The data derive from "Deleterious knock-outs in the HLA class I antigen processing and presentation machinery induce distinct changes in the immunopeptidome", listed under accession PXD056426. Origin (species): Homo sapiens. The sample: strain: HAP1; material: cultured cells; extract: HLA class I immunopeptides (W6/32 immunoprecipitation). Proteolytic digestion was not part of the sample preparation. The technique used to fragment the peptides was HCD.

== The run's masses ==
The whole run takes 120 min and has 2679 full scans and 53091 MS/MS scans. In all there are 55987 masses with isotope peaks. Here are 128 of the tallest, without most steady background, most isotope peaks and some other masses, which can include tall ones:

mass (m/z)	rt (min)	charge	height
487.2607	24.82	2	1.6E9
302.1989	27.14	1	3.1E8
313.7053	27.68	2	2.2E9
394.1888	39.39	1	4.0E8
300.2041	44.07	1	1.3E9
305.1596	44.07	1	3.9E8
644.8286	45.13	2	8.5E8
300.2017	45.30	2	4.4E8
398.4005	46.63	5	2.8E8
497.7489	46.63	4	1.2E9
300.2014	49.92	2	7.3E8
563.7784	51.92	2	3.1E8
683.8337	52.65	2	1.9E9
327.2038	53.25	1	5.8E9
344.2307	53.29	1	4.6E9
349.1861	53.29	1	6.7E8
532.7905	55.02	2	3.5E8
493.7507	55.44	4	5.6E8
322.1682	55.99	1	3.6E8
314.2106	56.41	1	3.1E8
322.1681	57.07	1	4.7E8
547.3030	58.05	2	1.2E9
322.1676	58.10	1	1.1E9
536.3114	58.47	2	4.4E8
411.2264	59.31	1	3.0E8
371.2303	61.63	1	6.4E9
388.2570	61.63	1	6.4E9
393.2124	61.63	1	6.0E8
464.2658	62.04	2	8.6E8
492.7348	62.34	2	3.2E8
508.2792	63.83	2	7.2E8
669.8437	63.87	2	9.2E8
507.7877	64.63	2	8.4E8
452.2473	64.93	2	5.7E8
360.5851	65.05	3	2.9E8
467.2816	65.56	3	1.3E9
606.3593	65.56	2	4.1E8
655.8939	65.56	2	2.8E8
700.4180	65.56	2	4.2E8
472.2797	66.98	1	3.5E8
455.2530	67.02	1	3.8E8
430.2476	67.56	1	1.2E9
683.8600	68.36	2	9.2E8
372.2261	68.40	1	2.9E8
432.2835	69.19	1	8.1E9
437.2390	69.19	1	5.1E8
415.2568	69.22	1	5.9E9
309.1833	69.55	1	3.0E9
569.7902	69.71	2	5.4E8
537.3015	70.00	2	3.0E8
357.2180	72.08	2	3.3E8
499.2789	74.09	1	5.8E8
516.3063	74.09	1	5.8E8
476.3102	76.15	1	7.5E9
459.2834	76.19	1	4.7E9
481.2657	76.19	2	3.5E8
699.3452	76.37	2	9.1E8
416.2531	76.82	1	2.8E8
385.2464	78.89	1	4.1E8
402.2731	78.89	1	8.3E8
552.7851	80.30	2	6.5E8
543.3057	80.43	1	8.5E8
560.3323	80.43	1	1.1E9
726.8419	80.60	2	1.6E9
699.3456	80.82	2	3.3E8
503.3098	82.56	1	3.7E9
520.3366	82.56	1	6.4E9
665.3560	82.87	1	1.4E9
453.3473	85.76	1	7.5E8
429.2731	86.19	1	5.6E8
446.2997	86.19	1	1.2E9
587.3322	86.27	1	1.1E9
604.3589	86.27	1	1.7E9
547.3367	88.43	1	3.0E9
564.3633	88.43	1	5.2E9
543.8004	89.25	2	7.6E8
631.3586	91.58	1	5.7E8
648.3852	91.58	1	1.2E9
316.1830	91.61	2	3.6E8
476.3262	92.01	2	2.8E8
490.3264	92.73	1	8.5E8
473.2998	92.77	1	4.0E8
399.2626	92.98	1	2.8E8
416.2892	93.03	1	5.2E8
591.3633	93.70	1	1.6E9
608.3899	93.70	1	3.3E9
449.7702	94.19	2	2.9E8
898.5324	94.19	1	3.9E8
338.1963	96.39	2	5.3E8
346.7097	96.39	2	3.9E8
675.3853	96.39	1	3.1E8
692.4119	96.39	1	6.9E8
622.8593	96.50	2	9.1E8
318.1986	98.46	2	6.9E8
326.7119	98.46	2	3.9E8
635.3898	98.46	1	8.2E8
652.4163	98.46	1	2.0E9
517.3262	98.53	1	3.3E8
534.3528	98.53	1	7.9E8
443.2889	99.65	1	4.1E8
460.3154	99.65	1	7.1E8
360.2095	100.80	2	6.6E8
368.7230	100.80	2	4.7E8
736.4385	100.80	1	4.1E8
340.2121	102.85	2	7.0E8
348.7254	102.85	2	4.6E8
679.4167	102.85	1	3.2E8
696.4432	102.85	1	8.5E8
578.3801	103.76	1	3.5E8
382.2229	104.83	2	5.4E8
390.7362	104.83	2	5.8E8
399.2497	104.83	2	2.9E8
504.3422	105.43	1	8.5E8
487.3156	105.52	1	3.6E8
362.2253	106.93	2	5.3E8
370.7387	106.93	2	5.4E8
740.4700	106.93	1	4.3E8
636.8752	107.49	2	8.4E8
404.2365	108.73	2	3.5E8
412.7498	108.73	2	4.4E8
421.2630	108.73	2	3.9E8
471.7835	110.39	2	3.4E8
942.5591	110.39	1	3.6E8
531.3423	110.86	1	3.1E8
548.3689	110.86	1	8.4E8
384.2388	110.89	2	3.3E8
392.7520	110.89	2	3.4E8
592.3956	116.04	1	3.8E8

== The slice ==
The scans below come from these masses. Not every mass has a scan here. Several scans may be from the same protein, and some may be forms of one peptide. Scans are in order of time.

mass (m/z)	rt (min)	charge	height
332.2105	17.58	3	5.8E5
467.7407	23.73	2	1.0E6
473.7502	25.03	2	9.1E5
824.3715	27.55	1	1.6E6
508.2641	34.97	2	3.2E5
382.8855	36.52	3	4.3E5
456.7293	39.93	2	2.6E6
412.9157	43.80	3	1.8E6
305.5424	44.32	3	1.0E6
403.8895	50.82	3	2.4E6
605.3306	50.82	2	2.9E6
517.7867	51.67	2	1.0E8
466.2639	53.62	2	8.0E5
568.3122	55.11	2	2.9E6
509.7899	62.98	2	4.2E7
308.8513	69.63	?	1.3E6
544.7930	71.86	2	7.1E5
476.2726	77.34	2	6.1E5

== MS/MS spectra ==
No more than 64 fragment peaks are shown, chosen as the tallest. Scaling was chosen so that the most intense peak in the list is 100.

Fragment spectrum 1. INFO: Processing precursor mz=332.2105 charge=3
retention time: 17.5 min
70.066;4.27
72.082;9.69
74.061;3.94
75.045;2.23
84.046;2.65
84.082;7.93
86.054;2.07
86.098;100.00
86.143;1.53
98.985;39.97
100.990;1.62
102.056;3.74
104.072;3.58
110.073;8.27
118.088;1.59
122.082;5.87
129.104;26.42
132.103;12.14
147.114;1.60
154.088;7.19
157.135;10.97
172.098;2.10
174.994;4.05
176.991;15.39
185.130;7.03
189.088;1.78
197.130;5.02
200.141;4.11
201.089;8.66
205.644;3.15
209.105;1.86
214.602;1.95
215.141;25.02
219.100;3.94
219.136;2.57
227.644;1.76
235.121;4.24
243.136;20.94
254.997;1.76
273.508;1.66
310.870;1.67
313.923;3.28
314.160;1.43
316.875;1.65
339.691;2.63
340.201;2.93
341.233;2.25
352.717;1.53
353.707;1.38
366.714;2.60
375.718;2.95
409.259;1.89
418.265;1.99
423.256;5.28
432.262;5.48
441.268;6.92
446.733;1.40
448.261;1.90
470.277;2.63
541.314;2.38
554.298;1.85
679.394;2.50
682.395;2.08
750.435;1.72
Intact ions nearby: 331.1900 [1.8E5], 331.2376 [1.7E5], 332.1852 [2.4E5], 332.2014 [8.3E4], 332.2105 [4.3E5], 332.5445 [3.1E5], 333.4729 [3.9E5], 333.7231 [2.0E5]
Proposed peptide: LAKKPHTSL (confidence 0.90)
From: Phosphatidylinositol-binding clathrin assembly protein (PICALM, Q13492)
Assigned peaks:
70.066: imm P
74.061: imm T
84.082: imm K-NH3
86.098: imm L/I
110.073: imm H
132.103: y1
157.135: a2
185.130: b2
219.136: y2
423.256: b8-H2O^2+
432.262: b8^2+
441.268: y8^2+
554.298: y5
682.395: y6

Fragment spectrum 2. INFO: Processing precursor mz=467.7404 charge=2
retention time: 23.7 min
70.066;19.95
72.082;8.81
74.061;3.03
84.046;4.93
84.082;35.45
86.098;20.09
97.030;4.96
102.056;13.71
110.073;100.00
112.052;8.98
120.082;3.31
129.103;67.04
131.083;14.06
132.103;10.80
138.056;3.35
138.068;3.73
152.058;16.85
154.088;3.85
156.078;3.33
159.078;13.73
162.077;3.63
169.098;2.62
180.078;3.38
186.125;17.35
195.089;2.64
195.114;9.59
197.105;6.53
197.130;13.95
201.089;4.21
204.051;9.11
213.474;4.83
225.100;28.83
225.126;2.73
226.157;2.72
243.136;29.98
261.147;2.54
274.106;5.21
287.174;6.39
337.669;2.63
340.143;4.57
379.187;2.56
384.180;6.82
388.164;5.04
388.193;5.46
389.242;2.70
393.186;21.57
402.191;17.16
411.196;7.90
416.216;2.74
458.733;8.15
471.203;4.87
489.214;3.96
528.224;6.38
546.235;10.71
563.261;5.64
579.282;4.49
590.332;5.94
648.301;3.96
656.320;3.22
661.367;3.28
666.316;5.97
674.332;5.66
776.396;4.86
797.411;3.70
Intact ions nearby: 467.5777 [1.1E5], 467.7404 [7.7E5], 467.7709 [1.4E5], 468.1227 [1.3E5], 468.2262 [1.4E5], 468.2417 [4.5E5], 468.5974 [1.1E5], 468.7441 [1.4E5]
Proposed peptide: HSYTGKEL (confidence 0.99)
From: DENN domain-containing protein 2C (DENND2C, Q68D51)
Assigned peaks:
74.061: imm T
84.046: imm E-H2O
84.082: imm K-NH3
86.098: imm L/I
102.056: imm E
110.073: imm H
131.083: int. TG-CO
132.103: y1
159.078: int. TG
186.125: int. GK
197.105: a2
225.100: b2
243.136: y2-H2O
261.147: y2
287.174: int. TGK
337.669: b6^2+
388.164: b3
389.242: y3
393.186: b7-H2O^2+
402.191: b7^2+
416.216: int. TGKE
458.733: precursor-H2O^2+
471.203: b4-H2O
489.214: b4
528.224: b5-H2O
546.235: b5
656.320: b6-H2O
674.332: b6
797.411: y7

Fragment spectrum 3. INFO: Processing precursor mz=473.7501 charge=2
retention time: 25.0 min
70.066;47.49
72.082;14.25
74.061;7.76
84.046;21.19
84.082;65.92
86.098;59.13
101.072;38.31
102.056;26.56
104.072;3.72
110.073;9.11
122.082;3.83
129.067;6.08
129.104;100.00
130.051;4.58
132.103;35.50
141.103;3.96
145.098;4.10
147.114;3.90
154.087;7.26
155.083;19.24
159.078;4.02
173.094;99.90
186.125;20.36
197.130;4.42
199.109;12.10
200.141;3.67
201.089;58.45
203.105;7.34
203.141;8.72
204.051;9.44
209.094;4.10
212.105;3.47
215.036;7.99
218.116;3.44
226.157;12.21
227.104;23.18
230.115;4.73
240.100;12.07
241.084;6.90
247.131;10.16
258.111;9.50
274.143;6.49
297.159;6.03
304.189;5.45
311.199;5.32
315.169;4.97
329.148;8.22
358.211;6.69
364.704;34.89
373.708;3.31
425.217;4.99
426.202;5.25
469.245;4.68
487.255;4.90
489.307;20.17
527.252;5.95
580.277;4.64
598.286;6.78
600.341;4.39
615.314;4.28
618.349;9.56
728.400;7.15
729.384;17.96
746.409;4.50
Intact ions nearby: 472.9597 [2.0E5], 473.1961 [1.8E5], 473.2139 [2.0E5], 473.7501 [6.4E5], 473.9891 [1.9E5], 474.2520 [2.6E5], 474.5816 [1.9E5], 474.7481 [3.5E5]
Proposed peptide: AEQEGKTAL (confidence 0.99)
From: Centrosome-associated protein CEP250 (CEP250, Q9BV73)
Assigned peaks:
74.061: imm T
84.046: imm E-H2O
84.082: imm K-NH3
86.098: imm L/I
101.072: imm Q
102.056: imm E
132.103: y1
173.094: a2
201.089: b2
203.141: y2
297.159: int. EGK-H2O
304.189: y3
315.169: int. EGK
329.148: b3
358.211: int. GKTA
364.704: y7-H2O^2+
373.708: y7^2+
489.307: y5
600.341: y6-H2O
618.349: y6
728.400: y7-H2O
729.384: y7-NH3
746.409: y7

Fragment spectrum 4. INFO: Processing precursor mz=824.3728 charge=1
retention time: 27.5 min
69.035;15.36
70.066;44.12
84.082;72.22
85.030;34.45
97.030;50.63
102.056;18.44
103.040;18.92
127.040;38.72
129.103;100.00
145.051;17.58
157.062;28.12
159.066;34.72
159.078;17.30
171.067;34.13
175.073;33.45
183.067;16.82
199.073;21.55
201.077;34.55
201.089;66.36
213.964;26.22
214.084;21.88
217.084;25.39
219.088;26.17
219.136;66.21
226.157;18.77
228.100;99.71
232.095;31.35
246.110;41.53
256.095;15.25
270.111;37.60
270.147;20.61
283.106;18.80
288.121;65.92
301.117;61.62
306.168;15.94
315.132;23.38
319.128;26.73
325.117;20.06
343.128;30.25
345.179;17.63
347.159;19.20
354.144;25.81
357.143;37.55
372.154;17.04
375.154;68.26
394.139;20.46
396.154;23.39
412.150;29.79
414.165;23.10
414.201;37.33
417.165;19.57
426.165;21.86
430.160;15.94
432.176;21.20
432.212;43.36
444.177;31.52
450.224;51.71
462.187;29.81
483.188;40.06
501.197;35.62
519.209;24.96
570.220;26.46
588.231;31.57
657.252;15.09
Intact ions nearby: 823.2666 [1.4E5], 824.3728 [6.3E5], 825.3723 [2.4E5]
Proposed peptide: SSAESGSSL (confidence 0.98)
From: Phospholipase DDHD1 (DDHD1, Q8NEL9)
Assigned peaks:
102.056: imm E
175.073: b2
214.084: int. SGS-H2O
219.136: y2
232.095: int. SGS
246.110: b3
270.111: int. SAE-H2O
288.121: int. SAE
306.168: y3
319.128: int. SGSS
345.179: y4-H2O
347.159: a4
357.143: b4-H2O
375.154: b4
432.212: y5-H2O
444.177: b5-H2O
450.224: y5
462.187: b5
501.197: b6-H2O
519.209: b6
588.231: b7-H2O

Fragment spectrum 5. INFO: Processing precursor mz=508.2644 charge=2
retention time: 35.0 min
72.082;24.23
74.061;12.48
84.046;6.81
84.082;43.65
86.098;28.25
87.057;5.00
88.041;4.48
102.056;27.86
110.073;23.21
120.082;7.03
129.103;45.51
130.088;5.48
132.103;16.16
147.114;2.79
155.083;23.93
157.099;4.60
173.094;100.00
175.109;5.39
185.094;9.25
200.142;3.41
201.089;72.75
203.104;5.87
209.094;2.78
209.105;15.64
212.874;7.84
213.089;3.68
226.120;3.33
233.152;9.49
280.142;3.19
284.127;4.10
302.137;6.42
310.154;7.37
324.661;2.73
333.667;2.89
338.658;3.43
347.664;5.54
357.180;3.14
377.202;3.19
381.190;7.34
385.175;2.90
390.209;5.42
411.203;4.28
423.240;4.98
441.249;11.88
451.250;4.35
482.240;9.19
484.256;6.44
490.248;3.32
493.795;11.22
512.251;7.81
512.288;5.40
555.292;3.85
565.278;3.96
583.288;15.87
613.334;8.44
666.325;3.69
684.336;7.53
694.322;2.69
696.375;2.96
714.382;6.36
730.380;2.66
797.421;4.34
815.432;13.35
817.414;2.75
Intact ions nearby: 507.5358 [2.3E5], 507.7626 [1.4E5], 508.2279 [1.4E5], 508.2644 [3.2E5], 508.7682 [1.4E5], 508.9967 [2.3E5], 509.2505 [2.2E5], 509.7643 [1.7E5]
Proposed peptide: AETTTAHATL (confidence 0.99)
From: Dihydropyrimidinase-related protein 5 (DPYSL5, Q9BPU6)
Assigned peaks:
74.061: imm T
84.046: imm E-H2O
86.098: imm L/I
102.056: imm E
110.073: imm H
132.103: y1
173.094: a2
175.109: int. TT-CO
185.094: int. TT-H2O
201.089: b2
203.104: int. TT
209.105: int. AH
233.152: y2
280.142: int. AHA
284.127: b3-H2O
302.137: b3
310.154: int. TAH
347.664: b7-H2O^2+
381.190: int. TAHA
385.175: b4-H2O
411.203: int. TTAH
423.240: y4-H2O
441.249: y4
512.288: y5
613.334: y6
694.322: b7-H2O
696.375: y7-H2O
714.382: y7
797.421: y8-H2O
815.432: y8

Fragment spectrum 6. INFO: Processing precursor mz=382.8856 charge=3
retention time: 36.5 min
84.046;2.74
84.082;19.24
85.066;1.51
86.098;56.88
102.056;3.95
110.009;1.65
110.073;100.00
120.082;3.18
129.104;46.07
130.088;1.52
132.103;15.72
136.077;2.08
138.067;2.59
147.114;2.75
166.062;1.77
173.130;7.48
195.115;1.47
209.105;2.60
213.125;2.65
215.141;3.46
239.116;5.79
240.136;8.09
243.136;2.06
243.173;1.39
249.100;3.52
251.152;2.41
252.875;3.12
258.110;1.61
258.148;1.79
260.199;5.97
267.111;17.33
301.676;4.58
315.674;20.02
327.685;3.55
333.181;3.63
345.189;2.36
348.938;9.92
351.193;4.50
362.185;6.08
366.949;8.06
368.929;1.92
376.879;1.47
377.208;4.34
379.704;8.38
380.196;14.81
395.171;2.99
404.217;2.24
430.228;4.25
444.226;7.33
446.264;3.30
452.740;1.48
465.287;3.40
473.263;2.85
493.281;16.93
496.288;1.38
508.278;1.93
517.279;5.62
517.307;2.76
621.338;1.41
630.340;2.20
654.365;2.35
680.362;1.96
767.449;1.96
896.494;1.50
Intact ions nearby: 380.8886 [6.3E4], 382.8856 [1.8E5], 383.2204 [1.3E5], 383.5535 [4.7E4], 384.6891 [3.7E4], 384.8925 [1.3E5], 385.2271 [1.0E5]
Proposed peptide: HEIIHAGEKL (confidence 0.99)
From: Zinc finger protein 254 (ZNF254, O75437)
Assigned peaks:
84.046: imm E-H2O
84.082: imm K-NH3
86.098: imm L/I
102.056: imm E
110.073: imm H
132.103: y1
209.105: int. HA
215.141: int. EI-CO
239.116: a2
240.136: int. EK-H2O
243.136: int. EI
243.173: y2-NH3
249.100: b2-H2O
251.152: int. IH
258.110: int. AGE
258.148: int. EK
260.199: y2
267.111: b2
315.674: b5^2+
327.685: y6^2+
351.193: b6^2+
362.185: b3-H2O
376.879: precursor-H2O^3+
377.208: precursor-NH3^3+
379.704: b7^2+
380.196: b3
395.171: int. HAGE
444.226: b8^2+
446.264: y4
465.287: a4
493.281: b4
496.288: y9-H2O^2+
508.278: b9^2+
517.307: y5
630.340: b5
654.365: y6
767.449: y7

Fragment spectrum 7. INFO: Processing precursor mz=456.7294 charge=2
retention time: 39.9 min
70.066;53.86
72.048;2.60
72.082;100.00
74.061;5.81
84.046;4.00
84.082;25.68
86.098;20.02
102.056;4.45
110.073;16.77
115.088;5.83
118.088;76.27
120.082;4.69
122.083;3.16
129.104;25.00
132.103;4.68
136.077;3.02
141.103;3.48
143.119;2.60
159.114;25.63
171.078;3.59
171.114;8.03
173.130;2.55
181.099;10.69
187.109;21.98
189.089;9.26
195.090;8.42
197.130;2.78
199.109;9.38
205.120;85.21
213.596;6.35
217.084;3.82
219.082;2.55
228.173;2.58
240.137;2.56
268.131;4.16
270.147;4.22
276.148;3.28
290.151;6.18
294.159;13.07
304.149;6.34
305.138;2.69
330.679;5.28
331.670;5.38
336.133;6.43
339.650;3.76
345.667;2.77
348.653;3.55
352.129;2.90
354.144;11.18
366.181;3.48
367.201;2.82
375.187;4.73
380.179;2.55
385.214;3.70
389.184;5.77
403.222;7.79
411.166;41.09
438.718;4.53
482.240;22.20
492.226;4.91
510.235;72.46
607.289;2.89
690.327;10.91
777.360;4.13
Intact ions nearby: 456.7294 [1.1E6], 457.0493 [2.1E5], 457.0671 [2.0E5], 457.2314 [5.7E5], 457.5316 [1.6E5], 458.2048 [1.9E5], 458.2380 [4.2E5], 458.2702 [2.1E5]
Proposed peptide: SEHGVPTSV (confidence 0.99)
From: Striatin-4 (STRN4, Q9NRL3)
Assigned peaks:
70.066: imm P
72.082: imm V
74.061: imm T
84.046: imm E-H2O
102.056: imm E
110.073: imm H
118.088: y1
171.114: int. PT-CO
181.099: int. PT-H2O
187.109: y2-H2O
189.089: a2
195.090: int. HG
197.130: int. VP
199.109: int. PT
205.120: y2
217.084: b2
294.159: int. HGV
304.149: b6^2+
336.133: b3-H2O
345.667: b7-H2O^2+
354.144: b3
385.214: y4-H2O
389.184: b8-H2O^2+
403.222: y4
411.166: b4
482.240: a5
492.226: b5-H2O
510.235: b5
607.289: b6
690.327: b7-H2O
777.360: b8-H2O

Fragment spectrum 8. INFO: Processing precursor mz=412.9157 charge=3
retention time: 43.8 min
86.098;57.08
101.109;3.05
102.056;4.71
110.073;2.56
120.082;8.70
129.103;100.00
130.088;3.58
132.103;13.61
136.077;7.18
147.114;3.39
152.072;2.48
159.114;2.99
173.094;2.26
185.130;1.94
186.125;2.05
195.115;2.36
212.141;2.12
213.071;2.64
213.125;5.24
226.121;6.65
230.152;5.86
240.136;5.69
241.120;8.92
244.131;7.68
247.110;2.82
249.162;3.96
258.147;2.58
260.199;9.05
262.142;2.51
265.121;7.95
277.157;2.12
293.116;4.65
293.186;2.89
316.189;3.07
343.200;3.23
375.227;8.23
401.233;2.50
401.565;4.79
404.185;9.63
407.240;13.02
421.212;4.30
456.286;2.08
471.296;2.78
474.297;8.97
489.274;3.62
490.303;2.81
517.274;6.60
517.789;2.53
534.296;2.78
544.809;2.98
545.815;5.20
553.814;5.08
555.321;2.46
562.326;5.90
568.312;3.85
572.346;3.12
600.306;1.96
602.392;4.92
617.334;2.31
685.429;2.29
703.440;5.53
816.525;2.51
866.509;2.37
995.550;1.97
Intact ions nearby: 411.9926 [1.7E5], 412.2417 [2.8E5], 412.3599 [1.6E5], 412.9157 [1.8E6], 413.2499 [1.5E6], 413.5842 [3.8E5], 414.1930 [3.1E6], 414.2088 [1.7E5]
Proposed peptide: KEYLTKVDKL (confidence 0.99)
From: Clathrin heavy chain 1 (CLTC, Q00610)
Assigned peaks:
86.098: imm L/I
101.109: a1
102.056: imm E
132.103: y1
136.077: imm Y
230.152: a2
240.136: b2-H2O
241.120: b2-NH3
244.131: int. DK
249.162: int. YL-CO
258.147: b2
260.199: y2
265.121: int. EY-CO
277.157: int. YL
293.116: int. EY
293.186: y5-NH3^2+
343.200: int. KVD
375.227: y3
404.185: b3-NH3
407.240: precursor-NH3^3+
421.212: b3
456.286: y4-H2O
471.296: int. KVDK
474.297: y4
489.274: b8^2+
490.303: y8^2+
517.274: b4-NH3
534.296: b4
544.809: b9-NH3^2+
545.815: y9-H2O^2+
602.392: y5
617.334: b5-H2O
685.429: y6-H2O
703.440: y6
816.525: y7

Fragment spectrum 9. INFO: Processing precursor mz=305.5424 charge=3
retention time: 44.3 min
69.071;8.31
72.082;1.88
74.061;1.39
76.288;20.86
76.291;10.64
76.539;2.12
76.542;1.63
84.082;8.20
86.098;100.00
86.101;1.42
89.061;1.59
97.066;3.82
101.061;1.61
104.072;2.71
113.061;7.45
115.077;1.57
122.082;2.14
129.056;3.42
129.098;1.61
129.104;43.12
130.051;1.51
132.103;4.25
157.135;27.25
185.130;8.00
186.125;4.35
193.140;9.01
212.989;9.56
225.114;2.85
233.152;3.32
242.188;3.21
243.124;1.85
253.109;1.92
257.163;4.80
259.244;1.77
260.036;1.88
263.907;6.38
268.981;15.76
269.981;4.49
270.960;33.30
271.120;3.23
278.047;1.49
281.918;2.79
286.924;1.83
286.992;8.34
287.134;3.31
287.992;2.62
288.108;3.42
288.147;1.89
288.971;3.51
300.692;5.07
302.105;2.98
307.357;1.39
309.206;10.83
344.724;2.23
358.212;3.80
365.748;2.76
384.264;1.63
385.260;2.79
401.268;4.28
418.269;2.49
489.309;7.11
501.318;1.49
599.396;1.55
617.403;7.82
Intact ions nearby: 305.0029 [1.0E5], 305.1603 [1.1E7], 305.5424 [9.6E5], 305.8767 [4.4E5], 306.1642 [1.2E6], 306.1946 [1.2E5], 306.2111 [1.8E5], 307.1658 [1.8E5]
Proposed peptide: IALKAGKTL (confidence 0.99)
From: Clathrin heavy chain 1 (CLTC, Q00610) (or a close relative)
Assigned peaks:
74.061: imm T
84.082: imm K-NH3
86.098: imm L/I
132.103: y1
157.135: a2
185.130: b2
186.125: int. GK
233.152: y2
242.188: int. LK
257.163: int. KAG
300.692: y6-NH3^2+
309.206: y6^2+
358.212: int. AGKT
365.748: y7^2+
384.264: int. ALKA
385.260: int. KAGK
401.268: y8^2+
418.269: y4
489.309: y5
599.396: y6-H2O
617.403: y6

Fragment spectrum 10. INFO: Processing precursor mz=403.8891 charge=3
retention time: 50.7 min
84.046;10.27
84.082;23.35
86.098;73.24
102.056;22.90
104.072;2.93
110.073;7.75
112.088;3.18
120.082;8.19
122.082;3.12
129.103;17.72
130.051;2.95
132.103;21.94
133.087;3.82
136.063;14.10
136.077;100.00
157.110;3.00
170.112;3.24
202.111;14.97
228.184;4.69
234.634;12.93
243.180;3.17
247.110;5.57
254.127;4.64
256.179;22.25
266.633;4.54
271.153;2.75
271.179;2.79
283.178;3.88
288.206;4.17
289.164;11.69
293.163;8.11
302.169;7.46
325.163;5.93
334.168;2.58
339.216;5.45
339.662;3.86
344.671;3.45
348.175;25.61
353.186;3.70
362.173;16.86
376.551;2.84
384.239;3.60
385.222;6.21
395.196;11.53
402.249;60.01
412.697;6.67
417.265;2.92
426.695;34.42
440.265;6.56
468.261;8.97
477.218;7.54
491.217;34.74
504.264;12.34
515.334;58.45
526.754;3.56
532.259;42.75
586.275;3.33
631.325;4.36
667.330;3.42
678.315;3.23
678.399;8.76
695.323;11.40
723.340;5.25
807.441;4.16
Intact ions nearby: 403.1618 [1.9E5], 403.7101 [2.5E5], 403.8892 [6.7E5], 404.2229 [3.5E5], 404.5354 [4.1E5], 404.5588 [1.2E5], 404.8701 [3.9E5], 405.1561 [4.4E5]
Proposed peptide: RVM[Oxidation]EYINRL (confidence 0.99)
From: Clathrin heavy chain 1 (CLTC, Q00610)
Assigned peaks:
84.046: imm E-H2O
86.098: imm L/I
102.056: imm E
112.088: imm R-NH3
120.082: b2-NH3^2+
132.103: y1
136.077: imm Y
202.111: b3^2+
228.184: a2
247.110: int. VM[Oxidation]
256.179: b2
266.633: b4^2+
271.153: int. NR
271.179: y2-NH3
288.206: y2
339.216: b3-CH4SO
384.239: y3-H2O
385.222: y3-NH3
402.249: y3
468.261: b4-CH4SO
504.264: a4
515.334: y4
532.259: b4
631.325: b5-CH4SO
667.330: a5
678.399: y5
695.323: b5
807.441: y6

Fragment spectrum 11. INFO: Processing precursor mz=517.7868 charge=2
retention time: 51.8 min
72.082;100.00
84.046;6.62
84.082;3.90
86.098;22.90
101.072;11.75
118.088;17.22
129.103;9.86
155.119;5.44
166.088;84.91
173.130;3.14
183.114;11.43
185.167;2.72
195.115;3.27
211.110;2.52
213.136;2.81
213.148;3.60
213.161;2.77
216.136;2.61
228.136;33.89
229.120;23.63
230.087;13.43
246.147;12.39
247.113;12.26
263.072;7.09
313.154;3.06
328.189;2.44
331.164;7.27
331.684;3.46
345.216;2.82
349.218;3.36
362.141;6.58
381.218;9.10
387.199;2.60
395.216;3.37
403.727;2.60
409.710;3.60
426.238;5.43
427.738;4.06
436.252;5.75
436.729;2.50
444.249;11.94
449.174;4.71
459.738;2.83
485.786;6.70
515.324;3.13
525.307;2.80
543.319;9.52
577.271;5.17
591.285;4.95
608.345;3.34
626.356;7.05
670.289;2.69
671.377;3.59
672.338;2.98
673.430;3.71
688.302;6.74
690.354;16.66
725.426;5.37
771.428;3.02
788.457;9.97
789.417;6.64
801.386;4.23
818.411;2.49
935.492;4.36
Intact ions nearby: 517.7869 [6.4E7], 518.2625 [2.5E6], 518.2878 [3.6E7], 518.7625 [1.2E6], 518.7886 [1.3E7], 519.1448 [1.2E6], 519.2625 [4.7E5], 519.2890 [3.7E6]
Proposed peptide: VM[Oxidation]DSKIVQV (confidence 0.99)
From: Importin subunit alpha-7 (KPNA6, O60684) (or a close relative)
Assigned peaks:
72.082: imm V
84.046: imm Q-NH3
84.082: imm K-NH3
86.098: imm L/I
101.072: imm Q
118.088: y1
183.114: b2-CH4SO
185.167: int. IV-CO
213.161: int. IV
216.136: int. SK
228.136: y2-H2O
229.120: y2-NH3
246.147: y2
247.113: b2
263.072: int. M[Oxidation]D
313.154: int. DSK-H2O
328.189: y3-NH3
331.164: int. DSK
345.216: y3
362.141: b3
395.216: b7^2+
444.249: int. DSKI
449.174: b4
459.738: y8-NH3^2+
485.786: precursor-CH4SO^2+
577.271: b5
626.356: b6-CH4SO
672.338: b6-H2O
673.430: y6
690.354: b6
725.426: b7-CH4SO
788.457: y7
789.417: b7
935.492: y8

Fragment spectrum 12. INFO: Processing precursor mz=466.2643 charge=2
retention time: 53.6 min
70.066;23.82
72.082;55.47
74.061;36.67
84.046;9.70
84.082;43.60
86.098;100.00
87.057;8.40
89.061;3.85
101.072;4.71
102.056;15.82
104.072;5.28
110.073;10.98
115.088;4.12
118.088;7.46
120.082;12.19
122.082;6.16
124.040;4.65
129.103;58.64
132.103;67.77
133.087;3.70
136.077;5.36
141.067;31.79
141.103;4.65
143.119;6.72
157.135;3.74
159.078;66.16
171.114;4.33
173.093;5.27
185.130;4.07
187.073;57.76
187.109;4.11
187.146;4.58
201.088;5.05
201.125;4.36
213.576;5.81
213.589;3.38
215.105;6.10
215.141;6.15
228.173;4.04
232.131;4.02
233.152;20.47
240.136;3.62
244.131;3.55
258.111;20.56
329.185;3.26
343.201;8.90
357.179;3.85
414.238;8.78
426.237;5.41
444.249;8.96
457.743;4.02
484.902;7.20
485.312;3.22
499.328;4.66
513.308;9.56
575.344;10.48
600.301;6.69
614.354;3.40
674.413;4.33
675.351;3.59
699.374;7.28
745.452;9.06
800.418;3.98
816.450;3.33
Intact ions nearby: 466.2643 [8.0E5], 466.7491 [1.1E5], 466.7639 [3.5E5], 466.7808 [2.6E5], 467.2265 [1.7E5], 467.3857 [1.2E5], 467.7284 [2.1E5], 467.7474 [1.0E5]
Proposed peptide: GEAVKDVTL (confidence 0.99)
From: Intercellular adhesion molecule 5 (ICAM5, Q9UMF0)
Assigned peaks:
72.082: imm V
74.061: imm T
84.046: imm E-H2O
84.082: imm K-NH3
86.098: imm L/I
102.056: imm E
132.103: y1
143.119: int. AV-CO
159.078: a2
171.114: int. AV
173.093: int. EA-CO
187.073: b2
187.109: int. DV-CO
201.088: int. EA
201.125: int. VT
215.105: int. DV
215.141: y2-H2O
228.173: int. VK
233.152: y2
244.131: int. KD
258.111: b3
329.185: a4
343.201: int. VKD
357.179: b4
414.238: int. AVKD
444.249: int. KDVT
575.344: y5
600.301: b6
674.413: y6
699.374: b7
745.452: y7
800.418: b8

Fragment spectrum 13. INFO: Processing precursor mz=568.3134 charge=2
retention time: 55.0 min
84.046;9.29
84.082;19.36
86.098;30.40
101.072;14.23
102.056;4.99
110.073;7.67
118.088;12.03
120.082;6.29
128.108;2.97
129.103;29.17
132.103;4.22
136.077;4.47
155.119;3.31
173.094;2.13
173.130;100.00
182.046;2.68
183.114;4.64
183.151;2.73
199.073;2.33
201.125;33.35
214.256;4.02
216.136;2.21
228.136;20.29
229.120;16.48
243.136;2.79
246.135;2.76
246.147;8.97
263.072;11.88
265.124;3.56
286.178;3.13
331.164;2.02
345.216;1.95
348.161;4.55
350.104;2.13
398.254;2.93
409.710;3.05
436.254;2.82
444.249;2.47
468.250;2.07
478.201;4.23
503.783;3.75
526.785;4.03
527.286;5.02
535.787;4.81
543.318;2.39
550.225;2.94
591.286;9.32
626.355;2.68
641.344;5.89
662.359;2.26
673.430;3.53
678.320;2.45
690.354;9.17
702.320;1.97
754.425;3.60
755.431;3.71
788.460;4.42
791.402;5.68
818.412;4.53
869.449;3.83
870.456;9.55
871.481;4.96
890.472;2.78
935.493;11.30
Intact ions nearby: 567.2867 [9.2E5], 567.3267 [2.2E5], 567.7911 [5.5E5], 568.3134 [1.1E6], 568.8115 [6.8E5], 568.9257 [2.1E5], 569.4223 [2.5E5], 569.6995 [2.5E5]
Compared with scan 11, this peptide measures about 101.05 Da heavier. Shared peaks include scan 11's y1, y2, y3, y6, y7 and y8. Moved by the same mass: scan 11's b2 to 348.161 (b3 here), b4 to 550.225 (b5 here), b5 to 678.320 (b6 here), b6 to 791.402 (b7 here), b7 to 890.472 (b8 here).
Proposed peptide: TVM[Oxidation]DSKIVQV (confidence 0.99)
From: Importin subunit alpha-7 (KPNA6, O60684) (or a close relative)
Assigned peaks:
84.046: imm Q-NH3
84.082: imm K-NH3
86.098: imm L/I
101.072: imm Q
118.088: y1
173.130: a2
183.114: b2-H2O
201.125: b2
216.136: int. SK
228.136: y2-H2O
229.120: y2-NH3
246.147: y2
263.072: int. M[Oxidation]D
331.164: int. DSK
345.216: y3
348.161: b3
350.104: int. M[Oxidation]DS
436.254: y8-CH4SO^2+
444.249: int. DSKI
468.250: y8^2+
478.201: int. M[Oxidation]DSK
550.225: b5
673.430: y6
678.320: b6
788.460: y7
791.402: b7
890.472: b8
935.493: y8
Likely co-fragmented peptide: RLQNELDM[Oxidation]V, charge 2, m/z 567.29; its peaks: y2 265.124, b3 398.254, b5 641.344, b6 754.425, b7 869.449

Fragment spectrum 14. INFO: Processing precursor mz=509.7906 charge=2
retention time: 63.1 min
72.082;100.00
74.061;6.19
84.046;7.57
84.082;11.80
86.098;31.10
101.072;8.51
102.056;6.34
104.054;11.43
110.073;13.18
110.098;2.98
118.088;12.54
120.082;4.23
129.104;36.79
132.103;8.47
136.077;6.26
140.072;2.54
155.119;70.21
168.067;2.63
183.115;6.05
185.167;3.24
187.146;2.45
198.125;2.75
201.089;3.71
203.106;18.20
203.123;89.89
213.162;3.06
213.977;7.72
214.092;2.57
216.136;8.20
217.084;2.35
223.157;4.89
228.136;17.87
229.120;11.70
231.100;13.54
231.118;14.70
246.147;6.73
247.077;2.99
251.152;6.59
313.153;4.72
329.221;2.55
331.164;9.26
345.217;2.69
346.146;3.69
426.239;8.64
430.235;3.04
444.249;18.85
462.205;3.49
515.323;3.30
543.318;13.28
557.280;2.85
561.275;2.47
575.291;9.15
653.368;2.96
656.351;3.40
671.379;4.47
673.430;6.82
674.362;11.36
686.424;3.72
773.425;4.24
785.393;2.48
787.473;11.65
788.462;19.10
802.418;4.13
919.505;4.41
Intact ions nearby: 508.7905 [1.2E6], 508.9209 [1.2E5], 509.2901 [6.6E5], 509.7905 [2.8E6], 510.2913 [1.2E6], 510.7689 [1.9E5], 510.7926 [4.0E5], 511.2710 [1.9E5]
Relative to scan 11, this peptide measures about 15.99 Da lighter. Shared peaks include scan 11's y1, y2, y3, y6 and y7. Moved by the same mass: that scan's b2 to 231.118, b3 to 346.146, b5 to 561.275, b6 to 674.362, b7 to 773.425.
Proposed peptide: VMDSKIVQV (confidence 0.99)
From: Importin subunit alpha-7 (KPNA6, O60684) (or a close relative)
Assigned peaks:
72.082: imm V
84.046: imm Q-NH3
84.082: imm K-NH3
86.098: imm L/I
101.072: imm Q
104.054: imm M
118.088: y1
185.167: int. IV-CO
198.125: int. SK-H2O
203.123: a2
213.162: int. IV
216.136: int. SK
228.136: y2-H2O
229.120: y2-NH3
231.118: b2
246.147: y2
247.077: int. MD
313.153: int. DSK-H2O
329.221: int. SKI
331.164: int. DSK
345.217: y3
346.146: b3
444.249: int. DSKI
462.205: int. MDSK
561.275: b5
656.351: b6-H2O
673.430: y6
674.362: b6
773.425: b7
788.462: y7
919.505: y8

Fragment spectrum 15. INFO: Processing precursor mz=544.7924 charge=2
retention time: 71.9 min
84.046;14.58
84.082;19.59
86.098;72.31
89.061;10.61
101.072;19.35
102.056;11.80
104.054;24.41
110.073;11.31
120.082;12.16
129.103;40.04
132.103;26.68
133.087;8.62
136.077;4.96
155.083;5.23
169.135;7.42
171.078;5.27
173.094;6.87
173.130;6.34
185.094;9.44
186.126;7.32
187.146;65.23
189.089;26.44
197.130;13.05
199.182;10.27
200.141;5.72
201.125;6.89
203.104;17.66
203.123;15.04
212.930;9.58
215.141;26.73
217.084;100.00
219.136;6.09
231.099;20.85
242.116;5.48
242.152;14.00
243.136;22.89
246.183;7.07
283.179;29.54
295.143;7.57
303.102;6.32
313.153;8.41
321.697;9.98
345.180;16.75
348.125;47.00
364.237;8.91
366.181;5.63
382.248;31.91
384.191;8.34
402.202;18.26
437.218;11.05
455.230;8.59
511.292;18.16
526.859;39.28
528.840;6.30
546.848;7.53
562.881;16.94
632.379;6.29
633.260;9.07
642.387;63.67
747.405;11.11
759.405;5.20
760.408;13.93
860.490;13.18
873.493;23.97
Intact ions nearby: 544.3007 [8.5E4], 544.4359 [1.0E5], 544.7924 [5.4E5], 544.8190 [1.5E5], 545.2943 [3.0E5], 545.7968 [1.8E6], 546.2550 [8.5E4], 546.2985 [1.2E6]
Proposed peptide: SEMVPGKVEL (confidence 0.90)
From: Regulator of chromosome condensation (RCC1, P18754)
Assigned peaks:
84.046: imm E-H2O
84.082: imm K-NH3
86.098: imm L/I
102.056: imm E
104.054: imm M
132.103: y1
189.089: a2
217.084: b2
243.136: y2-H2O
283.179: int. PGK
321.697: y6^2+
348.125: b3
382.248: int. VPGK
511.292: int. PGKVE
642.387: y6

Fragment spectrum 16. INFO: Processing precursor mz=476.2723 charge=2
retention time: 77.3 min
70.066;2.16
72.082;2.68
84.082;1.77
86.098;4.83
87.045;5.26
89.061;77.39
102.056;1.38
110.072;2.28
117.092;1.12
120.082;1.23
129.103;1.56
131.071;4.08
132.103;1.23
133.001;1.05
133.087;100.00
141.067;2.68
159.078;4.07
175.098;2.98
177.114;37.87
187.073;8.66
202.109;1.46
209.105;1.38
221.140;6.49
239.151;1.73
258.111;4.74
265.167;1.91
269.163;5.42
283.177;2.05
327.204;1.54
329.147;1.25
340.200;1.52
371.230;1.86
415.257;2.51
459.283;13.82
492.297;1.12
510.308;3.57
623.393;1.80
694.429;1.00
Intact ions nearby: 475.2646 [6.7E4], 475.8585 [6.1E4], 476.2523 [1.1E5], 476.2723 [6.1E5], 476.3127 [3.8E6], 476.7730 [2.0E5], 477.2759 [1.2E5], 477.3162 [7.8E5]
Proposed peptide: GEAALGIAHL (confidence 0.90)
From: NADP-dependent malic enzyme (ME1, P48163)
Assigned peaks:
86.098: imm L/I
102.056: imm E
110.072: imm H
132.103: y1
159.078: a2
187.073: b2
258.111: b3
269.163: y2
329.147: b4
340.200: y3
510.308: y5
623.393: y6
694.429: y7

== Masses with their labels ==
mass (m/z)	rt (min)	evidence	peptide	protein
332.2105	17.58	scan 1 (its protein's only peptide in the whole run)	LAKKPHTSL	PICALM (rests on one peptide)
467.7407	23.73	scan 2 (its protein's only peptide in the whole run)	HSYTGKEL	DENND2C (rests on one peptide)
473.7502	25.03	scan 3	AEQEGKTAL	CEP250
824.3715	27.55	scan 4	SSAESGSSL	DDHD1
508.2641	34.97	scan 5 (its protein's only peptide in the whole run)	AETTTAHATL	DPYSL5 (rests on one peptide)
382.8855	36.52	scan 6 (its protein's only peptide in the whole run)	HEIIHAGEKL	ZNF254 (rests on one peptide)
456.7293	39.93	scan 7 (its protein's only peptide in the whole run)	SEHGVPTSV	STRN4 (rests on one peptide)
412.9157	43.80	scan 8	KEYLTKVDKL	CLTC
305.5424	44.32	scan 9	IALKAGKTL	CLTC (or a close relative)
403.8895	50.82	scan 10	RVM[Oxidation]EYINRL	CLTC
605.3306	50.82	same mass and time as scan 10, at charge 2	RVM[Oxidation]EYINRL	CLTC
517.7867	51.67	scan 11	VM[Oxidation]DSKIVQV	KPNA6 (or a close relative)
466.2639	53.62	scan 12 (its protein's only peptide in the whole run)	GEAVKDVTL	ICAM5 (rests on one peptide)
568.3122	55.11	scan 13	TVM[Oxidation]DSKIVQV	KPNA6 (or a close relative)
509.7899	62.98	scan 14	VMDSKIVQV	KPNA6 (or a close relative)
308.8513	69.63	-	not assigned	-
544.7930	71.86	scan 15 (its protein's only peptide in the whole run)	SEMVPGKVEL	RCC1 (rests on one peptide)
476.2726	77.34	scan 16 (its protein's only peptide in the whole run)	GEAALGIAHL	ME1 (rests on one peptide)

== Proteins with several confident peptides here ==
- Scans 8, 9 and 10: 3 peptides of Clathrin heavy chain 1 (CLTC, Q00610). These scans cover residues 80-88, 1039-1047 and 1604-1613 of its 1675 residues. 1 of the peptides could also come from a close relative.
- Scans 11, 13 and 14: 2 peptides of Importin subunit alpha-7 (KPNA6, O60684). These scans cover residues 431-440 of its 536 residues. Each could also come from a close relative.